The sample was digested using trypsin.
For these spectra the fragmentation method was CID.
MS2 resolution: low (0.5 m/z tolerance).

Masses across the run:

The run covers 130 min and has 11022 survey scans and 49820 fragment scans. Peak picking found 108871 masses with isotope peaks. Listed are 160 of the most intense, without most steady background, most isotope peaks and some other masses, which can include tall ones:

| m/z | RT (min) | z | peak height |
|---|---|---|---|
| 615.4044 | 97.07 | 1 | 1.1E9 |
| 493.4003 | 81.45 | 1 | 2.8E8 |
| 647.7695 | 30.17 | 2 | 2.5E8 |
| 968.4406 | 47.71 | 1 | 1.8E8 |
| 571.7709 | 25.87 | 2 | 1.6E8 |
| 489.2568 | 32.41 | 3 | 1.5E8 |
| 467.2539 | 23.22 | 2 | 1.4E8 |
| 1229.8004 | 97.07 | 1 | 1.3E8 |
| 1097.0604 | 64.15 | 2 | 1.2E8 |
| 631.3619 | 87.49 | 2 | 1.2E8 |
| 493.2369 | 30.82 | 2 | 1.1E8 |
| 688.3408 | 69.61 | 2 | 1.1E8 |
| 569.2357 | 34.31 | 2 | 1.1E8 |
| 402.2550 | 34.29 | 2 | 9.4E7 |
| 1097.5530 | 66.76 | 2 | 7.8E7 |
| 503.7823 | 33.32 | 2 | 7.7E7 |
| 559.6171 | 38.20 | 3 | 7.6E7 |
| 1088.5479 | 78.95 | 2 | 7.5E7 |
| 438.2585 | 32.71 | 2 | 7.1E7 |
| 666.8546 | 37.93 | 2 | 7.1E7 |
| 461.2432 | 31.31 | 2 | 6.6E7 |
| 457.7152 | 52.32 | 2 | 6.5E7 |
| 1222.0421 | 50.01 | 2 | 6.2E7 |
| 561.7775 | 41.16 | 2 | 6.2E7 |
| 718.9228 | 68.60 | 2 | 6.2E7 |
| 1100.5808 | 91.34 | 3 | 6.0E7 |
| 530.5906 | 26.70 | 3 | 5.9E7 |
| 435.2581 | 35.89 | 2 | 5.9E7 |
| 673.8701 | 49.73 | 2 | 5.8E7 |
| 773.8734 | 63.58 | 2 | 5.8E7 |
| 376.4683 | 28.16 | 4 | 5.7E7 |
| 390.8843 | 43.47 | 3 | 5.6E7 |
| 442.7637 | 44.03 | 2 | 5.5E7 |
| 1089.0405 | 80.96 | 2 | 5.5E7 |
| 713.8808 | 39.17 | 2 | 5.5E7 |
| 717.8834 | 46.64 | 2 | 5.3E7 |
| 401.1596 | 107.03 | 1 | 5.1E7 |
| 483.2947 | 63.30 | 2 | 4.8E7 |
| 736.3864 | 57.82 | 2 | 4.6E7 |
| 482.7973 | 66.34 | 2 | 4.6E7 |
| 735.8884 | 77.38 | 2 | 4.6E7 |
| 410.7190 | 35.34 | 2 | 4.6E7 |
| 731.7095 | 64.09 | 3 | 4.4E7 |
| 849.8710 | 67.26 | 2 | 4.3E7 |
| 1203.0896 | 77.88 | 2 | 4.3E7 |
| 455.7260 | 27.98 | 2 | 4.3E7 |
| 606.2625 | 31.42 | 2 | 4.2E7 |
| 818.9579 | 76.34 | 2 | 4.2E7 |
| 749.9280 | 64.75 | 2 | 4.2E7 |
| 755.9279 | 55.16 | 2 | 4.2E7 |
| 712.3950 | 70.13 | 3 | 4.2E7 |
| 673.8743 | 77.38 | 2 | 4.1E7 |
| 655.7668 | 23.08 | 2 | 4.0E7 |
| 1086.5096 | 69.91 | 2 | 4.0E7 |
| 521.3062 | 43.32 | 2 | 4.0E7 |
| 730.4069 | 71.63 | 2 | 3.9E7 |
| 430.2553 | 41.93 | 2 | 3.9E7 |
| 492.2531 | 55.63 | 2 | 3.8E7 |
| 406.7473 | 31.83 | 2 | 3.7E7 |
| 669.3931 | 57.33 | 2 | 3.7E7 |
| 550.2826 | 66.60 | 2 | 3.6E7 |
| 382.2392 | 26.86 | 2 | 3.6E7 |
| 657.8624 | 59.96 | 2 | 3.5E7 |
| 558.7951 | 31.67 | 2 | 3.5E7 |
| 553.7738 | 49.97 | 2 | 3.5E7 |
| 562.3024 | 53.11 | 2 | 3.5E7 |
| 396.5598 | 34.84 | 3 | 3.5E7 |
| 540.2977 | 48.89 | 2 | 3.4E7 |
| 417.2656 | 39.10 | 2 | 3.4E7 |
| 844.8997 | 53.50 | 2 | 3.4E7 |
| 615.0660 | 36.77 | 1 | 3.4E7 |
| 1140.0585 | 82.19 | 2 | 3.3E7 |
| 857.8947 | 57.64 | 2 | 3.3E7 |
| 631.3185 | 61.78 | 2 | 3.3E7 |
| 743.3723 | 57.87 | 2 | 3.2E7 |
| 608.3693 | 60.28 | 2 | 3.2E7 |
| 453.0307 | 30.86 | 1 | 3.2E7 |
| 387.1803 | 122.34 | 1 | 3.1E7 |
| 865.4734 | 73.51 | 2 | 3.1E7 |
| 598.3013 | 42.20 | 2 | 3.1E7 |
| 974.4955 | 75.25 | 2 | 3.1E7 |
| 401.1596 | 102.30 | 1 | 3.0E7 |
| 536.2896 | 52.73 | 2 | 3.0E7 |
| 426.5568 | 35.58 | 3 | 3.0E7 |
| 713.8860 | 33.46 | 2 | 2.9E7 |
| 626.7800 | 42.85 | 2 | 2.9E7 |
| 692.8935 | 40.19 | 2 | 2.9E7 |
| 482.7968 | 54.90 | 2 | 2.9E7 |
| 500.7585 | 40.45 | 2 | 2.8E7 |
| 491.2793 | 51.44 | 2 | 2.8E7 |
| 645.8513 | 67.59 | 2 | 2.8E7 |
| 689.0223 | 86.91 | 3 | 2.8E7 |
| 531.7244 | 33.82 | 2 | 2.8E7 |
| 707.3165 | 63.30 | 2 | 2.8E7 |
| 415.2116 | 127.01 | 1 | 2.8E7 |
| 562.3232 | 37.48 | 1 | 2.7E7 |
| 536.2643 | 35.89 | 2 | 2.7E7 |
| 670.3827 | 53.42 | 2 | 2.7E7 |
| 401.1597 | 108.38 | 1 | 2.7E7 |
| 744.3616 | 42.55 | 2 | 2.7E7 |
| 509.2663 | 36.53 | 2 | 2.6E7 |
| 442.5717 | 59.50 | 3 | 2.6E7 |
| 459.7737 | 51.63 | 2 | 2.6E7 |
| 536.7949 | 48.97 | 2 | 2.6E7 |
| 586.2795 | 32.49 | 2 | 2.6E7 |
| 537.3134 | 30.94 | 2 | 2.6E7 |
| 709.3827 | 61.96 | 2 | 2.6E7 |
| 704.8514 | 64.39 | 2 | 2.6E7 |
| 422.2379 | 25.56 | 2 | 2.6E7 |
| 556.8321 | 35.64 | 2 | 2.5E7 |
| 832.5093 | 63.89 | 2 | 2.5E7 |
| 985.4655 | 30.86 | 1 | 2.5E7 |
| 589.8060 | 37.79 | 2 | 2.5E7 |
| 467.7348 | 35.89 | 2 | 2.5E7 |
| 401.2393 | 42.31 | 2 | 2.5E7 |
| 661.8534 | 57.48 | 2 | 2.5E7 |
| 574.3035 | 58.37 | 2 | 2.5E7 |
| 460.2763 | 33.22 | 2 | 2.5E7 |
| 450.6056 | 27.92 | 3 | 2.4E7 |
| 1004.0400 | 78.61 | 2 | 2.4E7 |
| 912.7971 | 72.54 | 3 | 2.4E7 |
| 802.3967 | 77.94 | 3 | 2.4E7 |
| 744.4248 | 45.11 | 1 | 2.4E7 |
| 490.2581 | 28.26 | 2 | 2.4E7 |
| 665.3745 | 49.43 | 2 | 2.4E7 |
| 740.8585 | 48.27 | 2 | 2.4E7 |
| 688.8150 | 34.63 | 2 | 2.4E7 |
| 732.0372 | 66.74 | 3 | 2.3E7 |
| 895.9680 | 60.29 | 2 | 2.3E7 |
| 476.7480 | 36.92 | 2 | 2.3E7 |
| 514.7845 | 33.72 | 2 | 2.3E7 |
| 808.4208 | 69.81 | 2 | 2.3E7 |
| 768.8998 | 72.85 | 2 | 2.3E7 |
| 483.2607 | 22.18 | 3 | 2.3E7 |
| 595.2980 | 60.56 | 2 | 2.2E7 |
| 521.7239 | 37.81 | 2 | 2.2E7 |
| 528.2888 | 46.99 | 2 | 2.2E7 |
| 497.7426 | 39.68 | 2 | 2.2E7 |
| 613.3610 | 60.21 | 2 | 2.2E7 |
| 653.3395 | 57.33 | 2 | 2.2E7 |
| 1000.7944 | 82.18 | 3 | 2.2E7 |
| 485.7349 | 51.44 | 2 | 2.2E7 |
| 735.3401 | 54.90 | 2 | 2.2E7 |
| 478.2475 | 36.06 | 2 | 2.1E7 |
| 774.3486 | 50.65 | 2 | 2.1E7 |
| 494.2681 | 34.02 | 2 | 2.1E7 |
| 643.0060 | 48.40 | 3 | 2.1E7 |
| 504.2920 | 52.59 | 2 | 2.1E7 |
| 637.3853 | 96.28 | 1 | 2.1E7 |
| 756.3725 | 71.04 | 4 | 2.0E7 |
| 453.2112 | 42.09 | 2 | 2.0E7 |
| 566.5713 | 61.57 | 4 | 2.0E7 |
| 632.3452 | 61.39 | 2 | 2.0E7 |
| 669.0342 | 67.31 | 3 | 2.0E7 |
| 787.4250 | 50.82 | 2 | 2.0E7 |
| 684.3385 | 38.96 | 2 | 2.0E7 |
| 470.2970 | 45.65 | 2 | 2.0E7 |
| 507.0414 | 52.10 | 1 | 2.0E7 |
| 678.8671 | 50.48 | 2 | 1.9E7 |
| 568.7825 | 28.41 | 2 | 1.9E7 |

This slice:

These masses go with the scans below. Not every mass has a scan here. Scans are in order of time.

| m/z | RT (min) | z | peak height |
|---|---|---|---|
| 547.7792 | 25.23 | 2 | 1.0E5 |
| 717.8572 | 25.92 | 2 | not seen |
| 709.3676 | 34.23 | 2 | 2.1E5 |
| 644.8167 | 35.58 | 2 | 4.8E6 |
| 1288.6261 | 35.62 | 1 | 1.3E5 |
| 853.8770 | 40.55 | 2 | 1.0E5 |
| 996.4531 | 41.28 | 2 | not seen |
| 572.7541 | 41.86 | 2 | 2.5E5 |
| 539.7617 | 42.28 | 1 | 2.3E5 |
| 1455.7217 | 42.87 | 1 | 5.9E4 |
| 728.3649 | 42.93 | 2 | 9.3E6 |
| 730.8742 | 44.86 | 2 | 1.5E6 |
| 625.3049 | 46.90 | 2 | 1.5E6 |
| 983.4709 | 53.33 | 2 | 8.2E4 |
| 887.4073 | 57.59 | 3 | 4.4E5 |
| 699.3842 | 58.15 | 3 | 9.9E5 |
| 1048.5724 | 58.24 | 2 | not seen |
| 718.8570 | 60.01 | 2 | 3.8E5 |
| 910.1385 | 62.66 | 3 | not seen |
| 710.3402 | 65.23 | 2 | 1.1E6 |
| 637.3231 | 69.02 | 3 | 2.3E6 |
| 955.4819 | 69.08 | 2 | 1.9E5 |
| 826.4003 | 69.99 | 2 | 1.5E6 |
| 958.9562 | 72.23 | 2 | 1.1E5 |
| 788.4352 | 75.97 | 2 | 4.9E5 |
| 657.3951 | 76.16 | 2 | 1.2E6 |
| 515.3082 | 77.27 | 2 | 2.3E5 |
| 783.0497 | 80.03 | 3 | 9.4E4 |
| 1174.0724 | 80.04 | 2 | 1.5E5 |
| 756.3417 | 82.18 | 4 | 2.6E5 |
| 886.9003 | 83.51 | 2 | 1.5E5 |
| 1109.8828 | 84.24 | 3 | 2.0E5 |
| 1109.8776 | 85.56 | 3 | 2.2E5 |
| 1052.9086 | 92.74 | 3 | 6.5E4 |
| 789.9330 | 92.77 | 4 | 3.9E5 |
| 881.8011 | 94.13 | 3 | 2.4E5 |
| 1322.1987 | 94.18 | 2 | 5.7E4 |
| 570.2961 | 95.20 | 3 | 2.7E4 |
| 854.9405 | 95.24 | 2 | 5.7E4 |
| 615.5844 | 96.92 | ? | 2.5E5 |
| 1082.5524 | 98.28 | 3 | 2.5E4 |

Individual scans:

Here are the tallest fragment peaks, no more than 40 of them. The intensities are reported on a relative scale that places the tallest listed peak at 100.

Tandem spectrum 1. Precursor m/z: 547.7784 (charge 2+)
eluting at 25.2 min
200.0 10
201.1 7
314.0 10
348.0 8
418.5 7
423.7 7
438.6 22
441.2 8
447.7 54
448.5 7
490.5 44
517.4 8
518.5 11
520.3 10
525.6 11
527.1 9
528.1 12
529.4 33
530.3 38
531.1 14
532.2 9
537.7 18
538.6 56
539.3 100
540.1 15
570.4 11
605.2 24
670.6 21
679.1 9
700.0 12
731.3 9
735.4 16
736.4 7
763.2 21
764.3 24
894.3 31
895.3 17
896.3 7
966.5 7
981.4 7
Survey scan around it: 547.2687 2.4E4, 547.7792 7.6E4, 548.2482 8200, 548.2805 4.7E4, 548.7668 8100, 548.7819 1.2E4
Sequences that fit:
1) ISMGTSAVNSK (0.99)
Peak annotations:
* 314.0 = b3-H2O
* 348.0 = y3
* 447.7 = y9(2+)
* 490.5 = b5
* 518.5 = y5
* 538.6 = parent-H2O(2+)
* 605.2 = y6
* 763.2 = y8
* 894.3 = y9
* 895.3 = y9 isotope
* 981.4 = y10

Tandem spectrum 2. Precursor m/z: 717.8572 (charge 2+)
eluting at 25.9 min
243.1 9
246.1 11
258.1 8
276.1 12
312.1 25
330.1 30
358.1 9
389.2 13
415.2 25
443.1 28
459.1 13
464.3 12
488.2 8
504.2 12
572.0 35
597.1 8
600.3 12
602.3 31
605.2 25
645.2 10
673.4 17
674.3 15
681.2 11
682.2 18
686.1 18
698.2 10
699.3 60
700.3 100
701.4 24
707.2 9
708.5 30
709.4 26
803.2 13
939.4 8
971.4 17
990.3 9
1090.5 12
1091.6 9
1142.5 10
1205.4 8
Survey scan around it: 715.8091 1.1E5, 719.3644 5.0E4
Sequences that fit:
1) KTDTGEESVLEAR (0.99)
Peak annotations:
* 246.1 = y2
* 358.1 = y3-NH3
* 488.2 = y4
* 803.2 = y7
* 971.4 = y9-H2O
* 1090.5 = y10
* 1091.6 = y10 isotope
* 1205.4 = y11

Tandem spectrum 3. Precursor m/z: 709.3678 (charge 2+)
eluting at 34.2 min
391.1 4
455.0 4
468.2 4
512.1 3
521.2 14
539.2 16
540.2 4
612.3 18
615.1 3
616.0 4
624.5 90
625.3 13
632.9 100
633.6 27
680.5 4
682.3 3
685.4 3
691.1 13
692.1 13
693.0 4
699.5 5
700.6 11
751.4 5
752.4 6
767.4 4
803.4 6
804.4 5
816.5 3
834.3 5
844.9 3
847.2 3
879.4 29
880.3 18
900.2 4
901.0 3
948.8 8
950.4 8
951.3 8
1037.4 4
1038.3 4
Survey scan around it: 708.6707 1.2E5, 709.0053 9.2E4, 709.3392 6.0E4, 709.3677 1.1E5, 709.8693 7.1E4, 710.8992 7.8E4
Sequences that fit:
1) GLPLSAPASTSSSSR (0.70)
Peak annotations:
* 468.2 = b5
* 521.2 = b6-H2O
* 539.2 = b6
* 540.2 = b6 isotope
* 624.5 = y13(2+)
* 700.6 = parent-H2O(2+)
* 879.4 = y9
* 880.3 = y9 isotope
* 950.4 = y10
* 1037.4 = y11

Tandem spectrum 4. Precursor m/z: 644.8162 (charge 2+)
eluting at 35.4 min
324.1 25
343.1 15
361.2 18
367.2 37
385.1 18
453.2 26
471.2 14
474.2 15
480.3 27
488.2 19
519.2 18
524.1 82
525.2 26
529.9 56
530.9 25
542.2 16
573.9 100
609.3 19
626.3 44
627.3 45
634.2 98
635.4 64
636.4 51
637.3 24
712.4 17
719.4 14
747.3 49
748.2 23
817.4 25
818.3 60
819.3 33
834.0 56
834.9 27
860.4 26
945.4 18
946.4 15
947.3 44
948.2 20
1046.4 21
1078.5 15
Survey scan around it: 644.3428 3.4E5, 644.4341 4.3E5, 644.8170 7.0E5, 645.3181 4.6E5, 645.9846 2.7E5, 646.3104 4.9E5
Sequences that fit:
1) ELVEAIDEENK (0.99)
Peak annotations:
* 324.1 = b3-H2O
* 453.2 = b4-H2O
* 471.2 = b4
* 474.2 = y8(2+)
* 519.2 = y4
* 542.2 = b5
* 634.2 = y5
* 747.3 = y6
* 748.2 = y6 isotope
* 818.3 = y7
* 819.3 = y7 isotope
* 947.3 = y8
* 948.2 = y8 isotope
* 1046.4 = y9

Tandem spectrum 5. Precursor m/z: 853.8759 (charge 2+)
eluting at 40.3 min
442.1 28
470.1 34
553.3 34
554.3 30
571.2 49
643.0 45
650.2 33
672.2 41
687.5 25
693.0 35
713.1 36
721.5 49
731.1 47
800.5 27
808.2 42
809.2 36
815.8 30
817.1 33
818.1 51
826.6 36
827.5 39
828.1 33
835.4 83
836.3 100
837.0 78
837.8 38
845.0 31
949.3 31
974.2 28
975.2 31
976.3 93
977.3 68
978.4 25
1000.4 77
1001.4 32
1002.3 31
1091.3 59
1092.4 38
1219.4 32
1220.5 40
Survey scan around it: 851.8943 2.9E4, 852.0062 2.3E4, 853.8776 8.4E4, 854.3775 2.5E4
Sequences that fit:
1) EMGAVQDPASAADMASR (0.90)
Peak annotations:
* 470.1 = b5-H2O
* 650.2 = y6
* 713.1 = b7-H2O
* 731.1 = b7
* 808.2 = y8
* 828.1 = b8
* 845.0 = parent-H2O(2+)
* 976.3 = y10
* 977.3 = y10 isotope
* 1091.3 = y11
* 1092.4 = y11 isotope
* 1219.4 = y12

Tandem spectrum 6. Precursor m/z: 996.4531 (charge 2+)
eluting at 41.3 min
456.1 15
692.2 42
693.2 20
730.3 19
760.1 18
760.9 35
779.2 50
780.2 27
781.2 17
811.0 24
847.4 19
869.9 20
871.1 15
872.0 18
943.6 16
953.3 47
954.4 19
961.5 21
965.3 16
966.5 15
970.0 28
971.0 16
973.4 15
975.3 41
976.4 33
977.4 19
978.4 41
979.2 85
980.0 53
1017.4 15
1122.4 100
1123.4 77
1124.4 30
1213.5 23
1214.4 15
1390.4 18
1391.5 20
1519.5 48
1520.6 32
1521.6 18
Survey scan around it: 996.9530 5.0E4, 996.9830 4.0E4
Sequences that fit:
1) SVISSQGPTC(cam)PVSPC(cam)MER (0.90)
Peak annotations:
* 456.1 = b5-H2O
* 692.2 = y5
* 693.2 = y5 isotope
* 760.1 = y13(2+)
* 779.2 = y6
* 780.2 = y6 isotope
* 953.3 = y17(2+)
* 975.3 = y8
* 976.4 = y8 isotope
* 1017.4 = b10
* 1213.5 = b12
* 1214.4 = b12 isotope
* 1390.4 = y12

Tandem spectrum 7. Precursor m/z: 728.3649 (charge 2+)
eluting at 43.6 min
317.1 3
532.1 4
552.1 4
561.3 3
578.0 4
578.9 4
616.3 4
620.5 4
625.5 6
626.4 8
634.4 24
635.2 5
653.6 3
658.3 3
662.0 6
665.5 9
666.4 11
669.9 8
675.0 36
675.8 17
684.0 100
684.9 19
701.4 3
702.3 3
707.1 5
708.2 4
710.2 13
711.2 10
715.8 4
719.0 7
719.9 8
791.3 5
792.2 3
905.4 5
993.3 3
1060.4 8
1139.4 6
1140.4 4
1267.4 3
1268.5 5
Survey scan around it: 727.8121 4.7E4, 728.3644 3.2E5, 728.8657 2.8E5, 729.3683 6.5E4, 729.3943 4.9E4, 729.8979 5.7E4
Sequences that fit:
1) RFVESTANSFQVA (0.99)
Peak annotations:
* 317.1 = y3
* 532.1 = b4
* 634.4 = b11(2+)
* 675.0 = b12-H2O(2+)
* 684.0 = b12(2+)
* 702.3 = b6-H2O
* 791.3 = b7
* 905.4 = b8
* 1139.4 = b10
* 1140.4 = b10 isotope
* 1267.4 = b11

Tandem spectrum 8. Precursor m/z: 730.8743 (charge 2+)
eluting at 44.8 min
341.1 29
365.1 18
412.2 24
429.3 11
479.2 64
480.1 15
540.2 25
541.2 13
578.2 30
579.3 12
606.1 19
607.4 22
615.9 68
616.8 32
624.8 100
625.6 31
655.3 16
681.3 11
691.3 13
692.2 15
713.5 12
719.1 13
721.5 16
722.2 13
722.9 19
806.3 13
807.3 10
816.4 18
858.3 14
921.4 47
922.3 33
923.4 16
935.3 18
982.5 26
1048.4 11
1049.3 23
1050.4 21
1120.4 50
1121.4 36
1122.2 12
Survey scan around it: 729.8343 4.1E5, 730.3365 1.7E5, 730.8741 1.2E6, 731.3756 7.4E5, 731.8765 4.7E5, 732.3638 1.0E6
Sequences that fit:
1) VLQAQDDLVNSMK (0.90)
2) VLQAQDDLVNAM(ox)K (0.10)
More than one peptide fits the precursor and some of the fragments.
Peak annotations under the best match:
* 341.1 = b3
* 365.1 = y3
* 412.2 = b4
* 479.2 = y4
* 480.1 = y4 isotope
* 540.2 = b5
* 578.2 = y5
* 579.3 = y5 isotope
* 624.8 = y11(2+)
* 655.3 = b6
* 681.3 = y12(2+)
* 691.3 = y6
* 806.3 = y7
* 921.4 = y8
* 922.3 = y8 isotope
* 982.5 = b9
* 1049.3 = y9
* 1120.4 = y10
* 1121.4 = y10 isotope

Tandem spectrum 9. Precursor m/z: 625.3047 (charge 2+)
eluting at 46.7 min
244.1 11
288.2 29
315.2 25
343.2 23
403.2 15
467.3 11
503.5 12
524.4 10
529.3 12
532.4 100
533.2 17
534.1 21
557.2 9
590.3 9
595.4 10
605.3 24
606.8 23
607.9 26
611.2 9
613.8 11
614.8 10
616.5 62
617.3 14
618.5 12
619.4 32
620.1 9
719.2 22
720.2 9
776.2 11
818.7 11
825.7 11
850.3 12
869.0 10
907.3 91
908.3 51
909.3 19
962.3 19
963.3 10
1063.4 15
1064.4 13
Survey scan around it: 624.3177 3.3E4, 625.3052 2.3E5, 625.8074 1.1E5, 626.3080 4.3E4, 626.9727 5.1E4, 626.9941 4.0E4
Sequences that fit:
1) SVGVGMNAMDLR (0.99)
Peak annotations:
* 244.1 = b3
* 288.2 = y2
* 315.2 = a4
* 343.2 = b4
* 403.2 = y3
* 532.4 = y10(2+)
* 534.1 = y4
* 605.3 = y5
* 616.5 = parent-H2O(2+)
* 719.2 = y6
* 720.2 = y6 isotope
* 850.3 = y7
* 907.3 = y8
* 908.3 = y8 isotope
* 962.3 = b10
* 963.3 = b10 isotope
* 1063.4 = y10

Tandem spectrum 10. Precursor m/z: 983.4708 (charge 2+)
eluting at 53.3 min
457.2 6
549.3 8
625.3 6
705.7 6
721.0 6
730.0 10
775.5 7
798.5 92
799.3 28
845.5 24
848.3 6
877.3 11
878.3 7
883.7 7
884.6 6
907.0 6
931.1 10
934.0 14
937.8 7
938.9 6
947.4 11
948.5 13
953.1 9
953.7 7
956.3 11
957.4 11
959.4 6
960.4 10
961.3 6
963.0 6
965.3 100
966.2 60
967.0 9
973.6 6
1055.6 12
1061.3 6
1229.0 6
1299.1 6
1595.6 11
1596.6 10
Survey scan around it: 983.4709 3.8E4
Sequences that fit:
1) VN(deam)GVPNC(cam)GNYDLLTTTAR (0.50)
2) VNGVPN(deam)C(cam)GNYDLLTTTAR (0.10)
The fragments leave the site open.
Peak annotations under the best match:
* 549.3 = y5
* 775.5 = y7
* 798.5 = y14(2+)
* 934.0 = y17(2+)
* 1595.6 = y14
* 1596.6 = y14 isotope

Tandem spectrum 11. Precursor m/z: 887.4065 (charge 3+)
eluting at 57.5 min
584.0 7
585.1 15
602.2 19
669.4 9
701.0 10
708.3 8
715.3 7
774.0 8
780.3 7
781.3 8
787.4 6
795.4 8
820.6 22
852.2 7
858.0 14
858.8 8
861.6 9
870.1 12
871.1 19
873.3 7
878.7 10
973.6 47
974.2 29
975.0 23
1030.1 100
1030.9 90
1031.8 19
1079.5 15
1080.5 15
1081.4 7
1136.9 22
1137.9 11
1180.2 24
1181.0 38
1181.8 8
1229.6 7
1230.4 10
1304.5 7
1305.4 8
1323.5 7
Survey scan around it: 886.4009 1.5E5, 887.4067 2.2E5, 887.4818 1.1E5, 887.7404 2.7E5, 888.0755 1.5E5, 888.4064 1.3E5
Sequences that fit:
1) SDVSNVIC(cam)ADEFEYKDPVDGSVSK (0.90)
Peak annotations:
* 602.2 = b6
* 669.4 = b12(2+)
* 715.3 = b7
* 858.0 = y15(2+)
* 973.6 = y17(2+)
* 1030.1 = y18(2+)
* 1079.5 = y19(2+)
* 1136.9 = y20(2+)
* 1180.2 = y21(2+)
* 1229.6 = y22(2+)
* 1323.5 = y12

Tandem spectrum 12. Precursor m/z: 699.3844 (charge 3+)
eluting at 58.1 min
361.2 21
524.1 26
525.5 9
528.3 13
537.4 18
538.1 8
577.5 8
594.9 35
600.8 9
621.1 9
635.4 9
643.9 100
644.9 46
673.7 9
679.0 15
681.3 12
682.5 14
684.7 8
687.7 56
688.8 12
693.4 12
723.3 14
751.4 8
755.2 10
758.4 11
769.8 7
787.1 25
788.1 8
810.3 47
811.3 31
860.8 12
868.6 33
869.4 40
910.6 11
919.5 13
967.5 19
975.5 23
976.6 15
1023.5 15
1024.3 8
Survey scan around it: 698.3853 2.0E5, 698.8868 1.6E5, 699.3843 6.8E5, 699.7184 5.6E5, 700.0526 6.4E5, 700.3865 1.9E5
Sequences that fit:
1) LRDPYITTLNVSQAYTLK (0.99)
Peak annotations:
* 361.2 = y3
* 524.1 = y4
* 528.3 = b9-H2O(2+)
* 537.4 = b9(2+)
* 643.9 = b11(2+)
* 687.7 = b12(2+)
* 693.4 = parent-H2O(3+)
* 723.3 = y6
* 751.4 = b13(2+)
* 758.4 = b6
* 787.1 = b14(2+)
* 810.3 = y7
* 811.3 = y7 isotope
* 868.6 = b15(2+)
* 919.5 = b16(2+)
* 975.5 = b17(2+)
* 1023.5 = y9
* 1024.3 = y9 isotope

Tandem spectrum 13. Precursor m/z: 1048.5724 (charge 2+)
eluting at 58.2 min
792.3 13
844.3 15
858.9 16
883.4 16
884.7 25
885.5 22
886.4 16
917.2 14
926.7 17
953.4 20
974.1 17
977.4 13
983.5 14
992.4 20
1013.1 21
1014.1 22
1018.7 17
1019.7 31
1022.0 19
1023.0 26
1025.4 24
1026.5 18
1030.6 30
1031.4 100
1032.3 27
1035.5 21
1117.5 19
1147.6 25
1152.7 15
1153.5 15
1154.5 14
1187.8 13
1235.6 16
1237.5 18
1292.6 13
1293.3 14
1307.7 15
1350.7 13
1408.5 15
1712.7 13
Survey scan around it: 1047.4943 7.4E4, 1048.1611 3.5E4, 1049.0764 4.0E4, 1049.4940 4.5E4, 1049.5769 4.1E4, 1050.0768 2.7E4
Sequences that fit:
1) LRDPYITTLNVSQAYTLK (0.60)
Peak annotations:
* 1187.8 = b10
* 1237.5 = y11

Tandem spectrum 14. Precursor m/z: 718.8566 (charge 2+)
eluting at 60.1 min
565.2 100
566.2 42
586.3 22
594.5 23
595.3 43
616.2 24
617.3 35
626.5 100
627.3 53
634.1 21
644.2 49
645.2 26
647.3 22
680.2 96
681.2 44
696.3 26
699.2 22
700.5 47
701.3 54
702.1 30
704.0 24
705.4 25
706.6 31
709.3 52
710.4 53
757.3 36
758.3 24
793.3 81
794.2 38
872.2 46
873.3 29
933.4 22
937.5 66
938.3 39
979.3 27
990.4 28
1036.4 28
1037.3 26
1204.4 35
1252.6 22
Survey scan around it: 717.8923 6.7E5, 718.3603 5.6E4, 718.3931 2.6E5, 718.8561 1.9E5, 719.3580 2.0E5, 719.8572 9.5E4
Sequences that fit:
1) AISEGWLDPSFSK (0.99)
Peak annotations:
* 565.2 = y5
* 566.2 = y5 isotope
* 616.2 = a6
* 644.2 = b6
* 645.2 = b6 isotope
* 680.2 = y6
* 681.2 = y6 isotope
* 757.3 = b7
* 793.3 = y7
* 794.2 = y7 isotope
* 872.2 = b8
* 873.3 = b8 isotope
* 979.3 = y8
* 1036.4 = y9
* 1252.6 = y11

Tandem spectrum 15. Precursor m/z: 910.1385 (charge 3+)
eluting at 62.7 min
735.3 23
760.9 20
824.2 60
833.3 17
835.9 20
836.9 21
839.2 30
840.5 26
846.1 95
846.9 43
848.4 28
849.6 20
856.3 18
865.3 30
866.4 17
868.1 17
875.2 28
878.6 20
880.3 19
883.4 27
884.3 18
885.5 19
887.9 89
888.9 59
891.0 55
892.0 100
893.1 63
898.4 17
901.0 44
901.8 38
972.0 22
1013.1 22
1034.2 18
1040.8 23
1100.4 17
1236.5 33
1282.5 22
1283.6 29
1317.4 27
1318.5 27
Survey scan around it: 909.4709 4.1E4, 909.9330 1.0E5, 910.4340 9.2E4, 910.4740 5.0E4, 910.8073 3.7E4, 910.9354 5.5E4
Sequences that fit:
1) GFESGGLHSPSIIKPWSVIGDESSIK via the M+1 peak (0.90)
Peak annotations:
* 735.3 = y7
* 848.4 = y8
* 880.3 = y16(2+)
* 891.0 = b17(2+) or y25(3+)
* 972.0 = y18(2+)
* 1034.2 = y10
* 1040.8 = y19(2+)
* 1282.5 = b13
* 1317.4 = y12
* 1318.5 = y12 isotope

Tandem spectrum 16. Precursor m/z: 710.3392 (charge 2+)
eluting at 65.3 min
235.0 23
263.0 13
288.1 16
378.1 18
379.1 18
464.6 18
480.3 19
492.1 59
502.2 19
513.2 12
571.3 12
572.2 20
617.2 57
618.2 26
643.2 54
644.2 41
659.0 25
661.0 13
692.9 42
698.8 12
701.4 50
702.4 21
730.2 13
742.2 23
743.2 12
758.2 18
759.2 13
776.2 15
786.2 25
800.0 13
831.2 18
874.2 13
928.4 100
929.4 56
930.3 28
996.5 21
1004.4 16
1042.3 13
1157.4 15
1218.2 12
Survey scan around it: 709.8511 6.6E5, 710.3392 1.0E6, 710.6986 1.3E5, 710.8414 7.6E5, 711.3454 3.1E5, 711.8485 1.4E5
Sequences that fit:
1) DFDNPTLDDVLR (0.99)
Peak annotations:
* 235.0 = a2
* 263.0 = b2
* 288.1 = y2
* 378.1 = b3
* 492.1 = b4
* 502.2 = y4
* 572.2 = b5-NH3
* 617.2 = y5
* 618.2 = y5 isotope
* 701.4 = parent-H2O(2+)
* 730.2 = y6
* 786.2 = b7-NH3
* 928.4 = y8
* 929.4 = y8 isotope
* 1157.4 = y10

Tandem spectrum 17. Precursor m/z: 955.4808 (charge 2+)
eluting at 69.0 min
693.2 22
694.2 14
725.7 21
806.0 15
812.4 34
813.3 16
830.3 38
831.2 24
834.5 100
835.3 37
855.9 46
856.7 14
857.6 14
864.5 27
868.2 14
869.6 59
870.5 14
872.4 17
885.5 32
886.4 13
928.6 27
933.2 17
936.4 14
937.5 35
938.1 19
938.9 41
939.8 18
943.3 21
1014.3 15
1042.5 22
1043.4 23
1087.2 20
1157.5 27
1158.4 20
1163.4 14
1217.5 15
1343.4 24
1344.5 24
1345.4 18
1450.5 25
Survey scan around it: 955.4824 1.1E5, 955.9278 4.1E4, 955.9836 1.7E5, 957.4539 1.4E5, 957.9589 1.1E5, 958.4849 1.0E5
Sequences that fit:
1) LEGPVAWDVLHNFEQR (0.99)
Peak annotations:
* 693.2 = y5
* 806.0 = y13(2+)
* 830.3 = y6
* 831.2 = y6 isotope
* 834.5 = y14(2+)
* 868.2 = b8 or b15(2+)
* 943.3 = y7
* 1042.5 = y8
* 1157.5 = y9
* 1158.4 = y9 isotope
* 1217.5 = b11

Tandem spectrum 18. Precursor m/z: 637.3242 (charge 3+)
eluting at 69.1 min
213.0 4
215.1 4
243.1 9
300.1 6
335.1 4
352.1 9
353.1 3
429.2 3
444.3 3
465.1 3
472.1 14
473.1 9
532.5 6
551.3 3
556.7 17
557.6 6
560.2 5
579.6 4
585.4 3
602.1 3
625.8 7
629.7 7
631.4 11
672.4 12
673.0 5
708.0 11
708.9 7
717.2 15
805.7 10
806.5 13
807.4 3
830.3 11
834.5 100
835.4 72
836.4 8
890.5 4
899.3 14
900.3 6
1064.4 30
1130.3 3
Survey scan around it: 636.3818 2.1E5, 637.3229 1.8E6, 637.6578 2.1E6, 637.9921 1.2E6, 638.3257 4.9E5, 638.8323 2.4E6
The same neutral mass as scan 17, in a different charge state and at about the same time. Recurring here: scan 17's y6, y13(2+) and y14(2+).
Sequences that fit:
1) LEGPVAWDVLHNFEQR (0.99)
Peak annotations:
* 215.1 = a2
* 243.1 = b2
* 300.1 = b3
* 472.1 = y7(2+) or y11(3+)
* 556.7 = y14(3+)
* 631.4 = parent-H2O(3+)
* 672.4 = y10(2+)
* 708.0 = y11(2+)
* 805.7 = y13(2+)
* 830.3 = y6
* 834.5 = y14(2+)
* 899.3 = y15(2+)

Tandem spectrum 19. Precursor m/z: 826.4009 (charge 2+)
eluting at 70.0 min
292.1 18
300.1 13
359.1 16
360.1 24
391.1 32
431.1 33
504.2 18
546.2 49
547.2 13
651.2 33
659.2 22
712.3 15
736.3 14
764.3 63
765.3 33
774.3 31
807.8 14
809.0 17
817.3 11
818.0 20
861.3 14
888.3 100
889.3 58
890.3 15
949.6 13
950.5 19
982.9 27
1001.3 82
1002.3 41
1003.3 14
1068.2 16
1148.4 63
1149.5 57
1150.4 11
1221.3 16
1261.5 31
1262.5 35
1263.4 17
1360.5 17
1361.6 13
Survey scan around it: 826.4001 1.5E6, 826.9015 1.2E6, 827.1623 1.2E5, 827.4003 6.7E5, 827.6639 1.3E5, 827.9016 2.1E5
Sequences that fit:
1) MC(cam)VLFINDLDAGAGR (0.99)
Peak annotations:
* 292.1 = b2
* 360.1 = y4
* 391.1 = b3
* 431.1 = y5
* 504.2 = b4
* 546.2 = y6
* 547.2 = y6 isotope
* 651.2 = b5
* 659.2 = y7
* 736.3 = a6
* 764.3 = b6
* 765.3 = b6 isotope
* 774.3 = y8
* 817.3 = parent-H2O(2+)
* 861.3 = b7-NH3
* 888.3 = y9
* 889.3 = y9 isotope
* 1001.3 = y10
* 1002.3 = y10 isotope
* 1148.4 = y11
* 1149.5 = y11 isotope
* 1221.3 = b10
* 1261.5 = y12
* 1360.5 = y13
* 1361.6 = y13 isotope

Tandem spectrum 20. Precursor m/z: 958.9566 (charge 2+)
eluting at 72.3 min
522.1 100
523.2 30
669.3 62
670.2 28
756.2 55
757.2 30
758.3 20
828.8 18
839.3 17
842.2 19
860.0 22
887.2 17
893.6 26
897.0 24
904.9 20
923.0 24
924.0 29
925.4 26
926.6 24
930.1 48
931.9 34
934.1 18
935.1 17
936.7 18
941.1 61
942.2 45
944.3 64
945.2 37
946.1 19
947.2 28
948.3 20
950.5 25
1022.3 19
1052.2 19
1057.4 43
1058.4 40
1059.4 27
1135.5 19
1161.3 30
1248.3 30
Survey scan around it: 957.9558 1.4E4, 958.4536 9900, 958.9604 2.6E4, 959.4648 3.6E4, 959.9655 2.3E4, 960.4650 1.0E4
Sequences that fit:
1) ASDLDTASVLGMSFPSYR (0.90)
Peak annotations:
* 522.1 = y4
* 523.2 = y4 isotope
* 669.3 = y5
* 670.2 = y5 isotope
* 756.2 = y6
* 757.2 = y6 isotope
* 842.2 = b9-H2O
* 887.2 = y7
* 944.3 = y8
* 945.2 = y8 isotope
* 1057.4 = y9
* 1161.3 = b12
* 1248.3 = b13

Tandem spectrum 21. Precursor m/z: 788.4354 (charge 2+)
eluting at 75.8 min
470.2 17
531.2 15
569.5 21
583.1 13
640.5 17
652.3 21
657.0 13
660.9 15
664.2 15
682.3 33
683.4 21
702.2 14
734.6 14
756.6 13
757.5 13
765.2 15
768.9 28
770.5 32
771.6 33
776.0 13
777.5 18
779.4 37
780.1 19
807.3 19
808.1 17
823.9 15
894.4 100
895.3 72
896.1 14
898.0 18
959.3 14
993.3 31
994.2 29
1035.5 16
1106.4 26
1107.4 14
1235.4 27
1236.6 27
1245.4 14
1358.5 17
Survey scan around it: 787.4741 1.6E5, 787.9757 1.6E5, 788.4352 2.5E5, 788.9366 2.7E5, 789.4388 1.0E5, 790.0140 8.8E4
Sequences that fit:
1) AIGVELVSFEEAIAK (0.99)
Peak annotations:
* 470.2 = b5
* 531.2 = y5
* 583.1 = b6
* 664.2 = b7-H2O
* 682.3 = b7
* 779.4 = parent-H2O(2+)
* 807.3 = y7
* 894.4 = y8
* 895.3 = y8 isotope
* 993.3 = y9
* 1106.4 = y10
* 1107.4 = y10 isotope
* 1235.4 = y11
* 1245.4 = b12
* 1358.5 = b13

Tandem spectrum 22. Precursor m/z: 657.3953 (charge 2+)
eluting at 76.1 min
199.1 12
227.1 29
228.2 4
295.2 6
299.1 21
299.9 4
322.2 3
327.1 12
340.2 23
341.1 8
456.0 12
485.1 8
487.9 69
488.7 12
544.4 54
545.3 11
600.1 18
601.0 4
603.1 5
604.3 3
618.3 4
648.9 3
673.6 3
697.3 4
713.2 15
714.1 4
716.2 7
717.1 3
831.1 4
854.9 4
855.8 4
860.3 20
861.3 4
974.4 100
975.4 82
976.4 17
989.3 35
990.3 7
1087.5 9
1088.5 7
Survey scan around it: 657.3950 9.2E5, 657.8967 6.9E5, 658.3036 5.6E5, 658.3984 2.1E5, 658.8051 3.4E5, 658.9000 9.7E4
Sequences that fit:
1) LIIPFLDNQLK (0.90)
Peak annotations:
* 199.1 = a2
* 227.1 = b2
* 322.2 = b3-H2O
* 340.2 = b3
* 485.1 = y4-NH3
* 487.9 = y8(2+)
* 544.4 = y9(2+)
* 600.1 = y5-NH3
* 601.0 = y5-NH3 isotope
* 697.3 = b6
* 713.2 = y6-NH3
* 714.1 = y6-NH3 isotope
* 860.3 = y7-NH3
* 861.3 = y7-NH3 isotope
* 974.4 = y8
* 1087.5 = y9
* 1088.5 = y9 isotope

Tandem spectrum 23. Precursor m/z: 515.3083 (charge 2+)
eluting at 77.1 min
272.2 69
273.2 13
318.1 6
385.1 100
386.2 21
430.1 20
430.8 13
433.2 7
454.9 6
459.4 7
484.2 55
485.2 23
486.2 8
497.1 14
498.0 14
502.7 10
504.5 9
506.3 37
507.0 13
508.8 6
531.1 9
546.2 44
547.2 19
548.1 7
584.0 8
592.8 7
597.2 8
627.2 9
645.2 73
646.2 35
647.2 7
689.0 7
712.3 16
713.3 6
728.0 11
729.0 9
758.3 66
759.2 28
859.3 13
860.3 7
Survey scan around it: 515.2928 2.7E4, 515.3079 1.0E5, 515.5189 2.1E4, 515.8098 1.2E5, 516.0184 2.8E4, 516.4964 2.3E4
Sequences that fit:
1) GLFDLVLPR (0.99)
Peak annotations:
* 272.2 = y2
* 318.1 = b3
* 385.1 = y3
* 386.2 = y3 isotope
* 430.1 = y7(2+)
* 433.2 = b4
* 484.2 = y4
* 485.2 = y4 isotope
* 506.3 = parent-H2O(2+)
* 546.2 = b5
* 547.2 = b5 isotope
* 597.2 = y5
* 627.2 = b6-H2O
* 645.2 = b6
* 646.2 = b6 isotope
* 712.3 = y6
* 713.3 = y6 isotope
* 758.3 = b7
* 759.2 = b7 isotope
* 859.3 = y7
* 860.3 = y7 isotope

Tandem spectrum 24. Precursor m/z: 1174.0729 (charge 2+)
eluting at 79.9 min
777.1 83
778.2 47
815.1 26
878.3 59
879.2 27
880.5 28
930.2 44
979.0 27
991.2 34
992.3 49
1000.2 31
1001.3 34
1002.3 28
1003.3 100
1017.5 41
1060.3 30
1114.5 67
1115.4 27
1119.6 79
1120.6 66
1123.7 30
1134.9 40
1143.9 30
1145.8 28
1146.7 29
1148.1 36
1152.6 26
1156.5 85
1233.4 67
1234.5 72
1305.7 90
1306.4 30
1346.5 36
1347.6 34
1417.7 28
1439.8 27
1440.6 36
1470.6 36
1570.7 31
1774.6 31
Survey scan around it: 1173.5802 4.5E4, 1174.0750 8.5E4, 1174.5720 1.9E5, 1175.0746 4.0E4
Sequences that fit:
1) VLAMEAEADALNQLTSDELEGK (0.90)
Peak annotations:
* 777.1 = y7
* 778.2 = y7 isotope
* 815.1 = b8
* 878.3 = y8
* 879.2 = y8 isotope
* 930.2 = b9
* 991.2 = y9
* 1001.3 = b10
* 1114.5 = b11
* 1115.4 = b11 isotope
* 1119.6 = y10
* 1120.6 = y10 isotope
* 1233.4 = y11
* 1346.5 = y12
* 1347.6 = y12 isotope
* 1417.7 = y13
* 1570.7 = b15

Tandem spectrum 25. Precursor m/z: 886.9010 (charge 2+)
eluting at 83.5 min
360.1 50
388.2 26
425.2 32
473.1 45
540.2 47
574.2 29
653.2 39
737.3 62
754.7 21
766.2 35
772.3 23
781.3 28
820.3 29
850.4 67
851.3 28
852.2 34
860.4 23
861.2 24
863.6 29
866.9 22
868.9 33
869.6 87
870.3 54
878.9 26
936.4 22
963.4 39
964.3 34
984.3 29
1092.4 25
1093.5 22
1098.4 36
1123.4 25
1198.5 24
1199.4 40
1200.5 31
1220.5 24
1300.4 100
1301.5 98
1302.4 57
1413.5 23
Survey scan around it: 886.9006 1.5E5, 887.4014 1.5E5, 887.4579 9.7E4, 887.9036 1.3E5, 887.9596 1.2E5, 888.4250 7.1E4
Sequences that fit:
1) DPFITTDYMTYMFK (0.99)
Peak annotations:
* 360.1 = b3
* 425.2 = y3
* 473.1 = b4
* 574.2 = b5
* 772.3 = b7-H2O
* 781.3 = y12(2+)
* 820.3 = y6
* 1098.4 = y8
* 1199.4 = y9
* 1200.5 = y9 isotope
* 1300.4 = y10
* 1301.5 = y10 isotope
* 1413.5 = y11

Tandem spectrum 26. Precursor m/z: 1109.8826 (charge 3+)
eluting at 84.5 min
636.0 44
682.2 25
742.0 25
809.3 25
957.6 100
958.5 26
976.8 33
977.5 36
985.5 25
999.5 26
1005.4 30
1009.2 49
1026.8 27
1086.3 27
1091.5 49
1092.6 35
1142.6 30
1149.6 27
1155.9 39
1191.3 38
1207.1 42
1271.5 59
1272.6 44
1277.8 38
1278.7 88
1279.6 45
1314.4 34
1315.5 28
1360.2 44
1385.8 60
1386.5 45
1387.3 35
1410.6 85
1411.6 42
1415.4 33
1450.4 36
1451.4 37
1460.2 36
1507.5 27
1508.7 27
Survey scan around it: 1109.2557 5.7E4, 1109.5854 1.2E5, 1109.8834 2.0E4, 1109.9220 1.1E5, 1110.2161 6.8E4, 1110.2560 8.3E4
Sequences that fit:
1) GFGFVTYSSAEEVNNAIESLDGVDLN(deam)GRPIR (0.75)
2) GFGFVTYSSAEEVNN(deam)AIESLDGVDLNGRPIR (0.05)
Peak annotations under the best match:
* 977.5 = y18(2+)
* 999.5 = b10-H2O
* 1026.8 = y19(2+)
* 1091.5 = y20(2+)
* 1155.9 = y21(2+)
* 1278.7 = y24(2+)
* 1360.2 = y25(2+)
* 1410.6 = y26(2+)
* 1460.2 = y27(2+)

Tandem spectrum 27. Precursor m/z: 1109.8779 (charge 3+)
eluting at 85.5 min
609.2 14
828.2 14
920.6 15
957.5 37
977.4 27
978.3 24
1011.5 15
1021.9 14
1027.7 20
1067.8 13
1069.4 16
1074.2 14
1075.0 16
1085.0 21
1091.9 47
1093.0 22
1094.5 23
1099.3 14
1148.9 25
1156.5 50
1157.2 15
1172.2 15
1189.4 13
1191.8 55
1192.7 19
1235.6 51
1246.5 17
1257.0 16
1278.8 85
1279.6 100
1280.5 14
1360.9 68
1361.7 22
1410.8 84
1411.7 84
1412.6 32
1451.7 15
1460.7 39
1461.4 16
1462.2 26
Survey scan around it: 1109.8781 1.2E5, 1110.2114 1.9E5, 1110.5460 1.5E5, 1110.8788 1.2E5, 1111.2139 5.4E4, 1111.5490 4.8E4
Sequences that fit:
1) GFGFVTYSSAEEVNNAIESLDGVDLN(deam)GRPIR (0.65)
Peak annotations:
* 609.2 = b6
* 828.2 = y15(2+)
* 920.6 = y17(2+)
* 977.4 = y18(2+)
* 1091.9 = y20(2+)
* 1156.5 = y21(2+)
* 1191.8 = y22(2+)
* 1278.8 = y24(2+)
* 1410.8 = y26(2+)

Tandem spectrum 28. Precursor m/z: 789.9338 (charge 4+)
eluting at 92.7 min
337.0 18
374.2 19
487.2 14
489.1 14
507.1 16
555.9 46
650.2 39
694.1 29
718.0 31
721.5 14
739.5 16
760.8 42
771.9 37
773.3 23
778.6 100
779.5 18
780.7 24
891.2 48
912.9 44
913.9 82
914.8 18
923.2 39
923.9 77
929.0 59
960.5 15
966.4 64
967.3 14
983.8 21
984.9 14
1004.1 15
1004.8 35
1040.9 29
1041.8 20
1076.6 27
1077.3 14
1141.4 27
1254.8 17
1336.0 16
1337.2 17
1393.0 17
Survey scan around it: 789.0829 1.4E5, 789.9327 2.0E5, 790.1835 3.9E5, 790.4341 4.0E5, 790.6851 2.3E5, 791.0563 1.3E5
Sequences that fit:
1) KKFETLSYLPELSETSLLAEVQYLLNK (0.90)
Peak annotations:
* 374.2 = y3
* 487.2 = y4
* 555.9 = b9(2+)
* 650.2 = y5
* 694.1 = b18(3+)
* 718.0 = b19(3+)
* 760.8 = b20(3+)
* 778.6 = y6
* 779.5 = y6 isotope
* 891.2 = b23(3+)
* 929.0 = b24(3+)
* 966.4 = b25(3+)
* 983.8 = b17(2+)
* 1040.9 = b18(2+)
* 1076.6 = b19(2+)
* 1336.0 = b23(2+)

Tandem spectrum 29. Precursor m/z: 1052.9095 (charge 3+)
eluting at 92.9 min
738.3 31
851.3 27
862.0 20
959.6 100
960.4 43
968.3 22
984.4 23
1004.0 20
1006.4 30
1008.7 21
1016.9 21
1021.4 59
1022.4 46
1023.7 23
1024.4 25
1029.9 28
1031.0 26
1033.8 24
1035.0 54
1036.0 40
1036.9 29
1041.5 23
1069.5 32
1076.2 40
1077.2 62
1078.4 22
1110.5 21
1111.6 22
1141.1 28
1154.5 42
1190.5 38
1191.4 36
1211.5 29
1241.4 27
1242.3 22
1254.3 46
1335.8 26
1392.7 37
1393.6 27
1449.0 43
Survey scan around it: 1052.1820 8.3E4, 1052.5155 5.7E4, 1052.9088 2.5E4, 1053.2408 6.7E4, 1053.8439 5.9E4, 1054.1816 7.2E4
Sequences that fit:
1) KKFETLSYLPELSETSLLAEVQYLLNK (0.90)
Peak annotations:
* 984.4 = b17(2+)
* 1006.4 = y8
* 1024.4 = y18(2+)
* 1076.2 = b19(2+)
* 1077.2 = y9
* 1078.4 = y9 isotope
* 1110.5 = b9
* 1141.1 = b20(2+)
* 1190.5 = y10
* 1191.4 = y10 isotope
* 1254.3 = b22(2+)
* 1335.8 = b23(2+)
* 1449.0 = b25(2+)

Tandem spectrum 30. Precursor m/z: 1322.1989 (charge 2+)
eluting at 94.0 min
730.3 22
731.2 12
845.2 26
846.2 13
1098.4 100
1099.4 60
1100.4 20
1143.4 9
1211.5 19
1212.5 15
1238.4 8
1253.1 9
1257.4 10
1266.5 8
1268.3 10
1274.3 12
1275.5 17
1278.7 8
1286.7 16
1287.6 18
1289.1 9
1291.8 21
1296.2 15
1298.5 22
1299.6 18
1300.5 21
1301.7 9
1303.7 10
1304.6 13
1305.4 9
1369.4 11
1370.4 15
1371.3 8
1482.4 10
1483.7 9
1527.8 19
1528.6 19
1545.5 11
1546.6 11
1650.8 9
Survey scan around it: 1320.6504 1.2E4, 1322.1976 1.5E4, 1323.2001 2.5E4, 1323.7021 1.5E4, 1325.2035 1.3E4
Sequences that fit:
1) LLADQSFVSSIIASLPGVDPNDASVK (0.90)
Peak annotations:
* 730.3 = y7
* 731.2 = y7 isotope
* 845.2 = y8
* 846.2 = y8 isotope
* 1098.4 = y11
* 1099.4 = y11 isotope
* 1143.4 = b11-H2O
* 1211.5 = y12
* 1212.5 = y12 isotope
* 1257.4 = b12-NH3
* 1274.3 = b12
* 1298.5 = y13
* 1299.6 = y13 isotope
* 1369.4 = y14
* 1482.4 = y15
* 1527.8 = b15-H2O
* 1528.6 = b15-NH3

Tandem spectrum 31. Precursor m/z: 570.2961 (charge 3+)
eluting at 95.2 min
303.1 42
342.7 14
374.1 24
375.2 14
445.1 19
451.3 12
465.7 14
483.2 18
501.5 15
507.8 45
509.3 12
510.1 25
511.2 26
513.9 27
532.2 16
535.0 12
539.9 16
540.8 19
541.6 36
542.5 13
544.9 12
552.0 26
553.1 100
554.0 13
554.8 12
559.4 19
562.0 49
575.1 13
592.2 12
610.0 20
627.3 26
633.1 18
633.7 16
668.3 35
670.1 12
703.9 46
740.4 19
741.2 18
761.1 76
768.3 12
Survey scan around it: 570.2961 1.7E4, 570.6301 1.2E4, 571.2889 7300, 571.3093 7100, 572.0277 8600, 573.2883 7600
Sequences that fit:
1) GMPLEVITEFFAAGAR (0.90)
Peak annotations:
* 303.1 = y3
* 374.1 = y4
* 445.1 = y5
* 541.6 = y10(2+)
* 559.4 = b10(2+)
* 592.2 = y6
* 627.3 = b6
* 633.1 = b11(2+)
* 668.3 = b12(2+)
* 703.9 = b13(2+)
* 740.4 = b7
* 761.1 = y14(2+)
* 768.3 = b15(2+)

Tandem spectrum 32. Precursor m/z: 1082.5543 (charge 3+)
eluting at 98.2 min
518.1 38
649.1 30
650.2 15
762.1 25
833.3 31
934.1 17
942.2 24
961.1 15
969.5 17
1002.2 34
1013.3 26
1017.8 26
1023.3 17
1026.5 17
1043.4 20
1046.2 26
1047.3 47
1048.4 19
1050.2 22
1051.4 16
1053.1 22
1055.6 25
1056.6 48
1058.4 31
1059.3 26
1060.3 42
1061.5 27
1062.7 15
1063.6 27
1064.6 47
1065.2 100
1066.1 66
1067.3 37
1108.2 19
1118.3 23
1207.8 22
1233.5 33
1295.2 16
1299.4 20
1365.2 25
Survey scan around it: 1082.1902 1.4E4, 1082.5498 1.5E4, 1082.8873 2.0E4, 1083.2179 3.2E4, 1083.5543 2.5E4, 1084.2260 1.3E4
Sequences that fit:
1) TGLISSVGNLAAPVEDWTASGTALTALMDVER (0.90)
Peak annotations:
* 518.1 = y4
* 649.1 = y5
* 650.2 = y5 isotope
* 762.1 = y6
* 833.3 = y7
* 934.1 = y8
* 942.2 = b10
* 1013.3 = b11
* 1047.3 = y9
* 1048.4 = y9 isotope
* 1064.6 = b22(2+)
* 1118.3 = y10
* 1233.5 = b26-H2O(2+)
* 1299.4 = b27(2+)

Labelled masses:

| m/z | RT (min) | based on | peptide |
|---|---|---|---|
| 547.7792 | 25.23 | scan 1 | ISMGTSAVNSK |
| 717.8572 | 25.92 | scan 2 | KTDTGEESVLEAR |
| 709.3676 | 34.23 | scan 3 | GLPLSAPASTSSSSR (uncertain) |
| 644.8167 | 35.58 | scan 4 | ELVEAIDEENK |
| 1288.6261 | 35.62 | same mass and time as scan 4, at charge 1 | ELVEAIDEENK |
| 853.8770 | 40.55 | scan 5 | EMGAVQDPASAADMASR |
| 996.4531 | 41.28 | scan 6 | SVISSQGPTC(cam)PVSPC(cam)MER |
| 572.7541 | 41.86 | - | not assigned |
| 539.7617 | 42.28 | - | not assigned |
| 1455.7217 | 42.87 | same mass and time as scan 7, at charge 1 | RFVESTANSFQVA |
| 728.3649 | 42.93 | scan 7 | RFVESTANSFQVA |
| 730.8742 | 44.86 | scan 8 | VLQAQDDLVNSMK |
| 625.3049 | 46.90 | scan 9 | SVGVGMNAMDLR |
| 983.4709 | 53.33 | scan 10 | VN(deam)GVPNC(cam)GNYDLLTTTAR (uncertain) |
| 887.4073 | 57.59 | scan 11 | SDVSNVIC(cam)ADEFEYKDPVDGSVSK |
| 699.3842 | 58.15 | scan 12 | LRDPYITTLNVSQAYTLK |
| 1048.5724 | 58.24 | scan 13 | LRDPYITTLNVSQAYTLK (uncertain) |
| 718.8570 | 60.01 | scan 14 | AISEGWLDPSFSK |
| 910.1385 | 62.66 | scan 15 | GFESGGLHSPSIIKPWSVIGDESSIK via the M+1 peak |
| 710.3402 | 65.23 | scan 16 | DFDNPTLDDVLR |
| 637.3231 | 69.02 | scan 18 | LEGPVAWDVLHNFEQR |
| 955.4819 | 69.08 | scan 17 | LEGPVAWDVLHNFEQR |
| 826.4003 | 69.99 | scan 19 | MC(cam)VLFINDLDAGAGR |
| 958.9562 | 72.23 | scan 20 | ASDLDTASVLGMSFPSYR |
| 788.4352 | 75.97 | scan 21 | AIGVELVSFEEAIAK |
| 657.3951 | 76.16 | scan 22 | LIIPFLDNQLK |
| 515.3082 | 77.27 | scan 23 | GLFDLVLPR |
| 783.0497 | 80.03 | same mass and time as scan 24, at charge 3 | VLAMEAEADALNQLTSDELEGK |
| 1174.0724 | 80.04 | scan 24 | VLAMEAEADALNQLTSDELEGK |
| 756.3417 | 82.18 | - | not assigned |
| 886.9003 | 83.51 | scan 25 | DPFITTDYMTYMFK |
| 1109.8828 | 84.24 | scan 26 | GFGFVTYSSAEEVNNAIESLDGVDLN(deam)GRPIR (uncertain) |
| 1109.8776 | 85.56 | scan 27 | GFGFVTYSSAEEVNNAIESLDGVDLN(deam)GRPIR (uncertain) |
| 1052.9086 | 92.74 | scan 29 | KKFETLSYLPELSETSLLAEVQYLLNK |
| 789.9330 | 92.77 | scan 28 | KKFETLSYLPELSETSLLAEVQYLLNK |
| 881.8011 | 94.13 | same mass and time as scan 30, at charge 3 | LLADQSFVSSIIASLPGVDPNDASVK |
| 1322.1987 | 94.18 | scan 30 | LLADQSFVSSIIASLPGVDPNDASVK |
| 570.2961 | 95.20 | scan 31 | GMPLEVITEFFAAGAR |
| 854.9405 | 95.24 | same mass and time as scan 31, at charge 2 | GMPLEVITEFFAAGAR |
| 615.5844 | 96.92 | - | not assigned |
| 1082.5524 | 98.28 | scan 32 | TGLISSVGNLAAPVEDWTASGTALTALMDVER |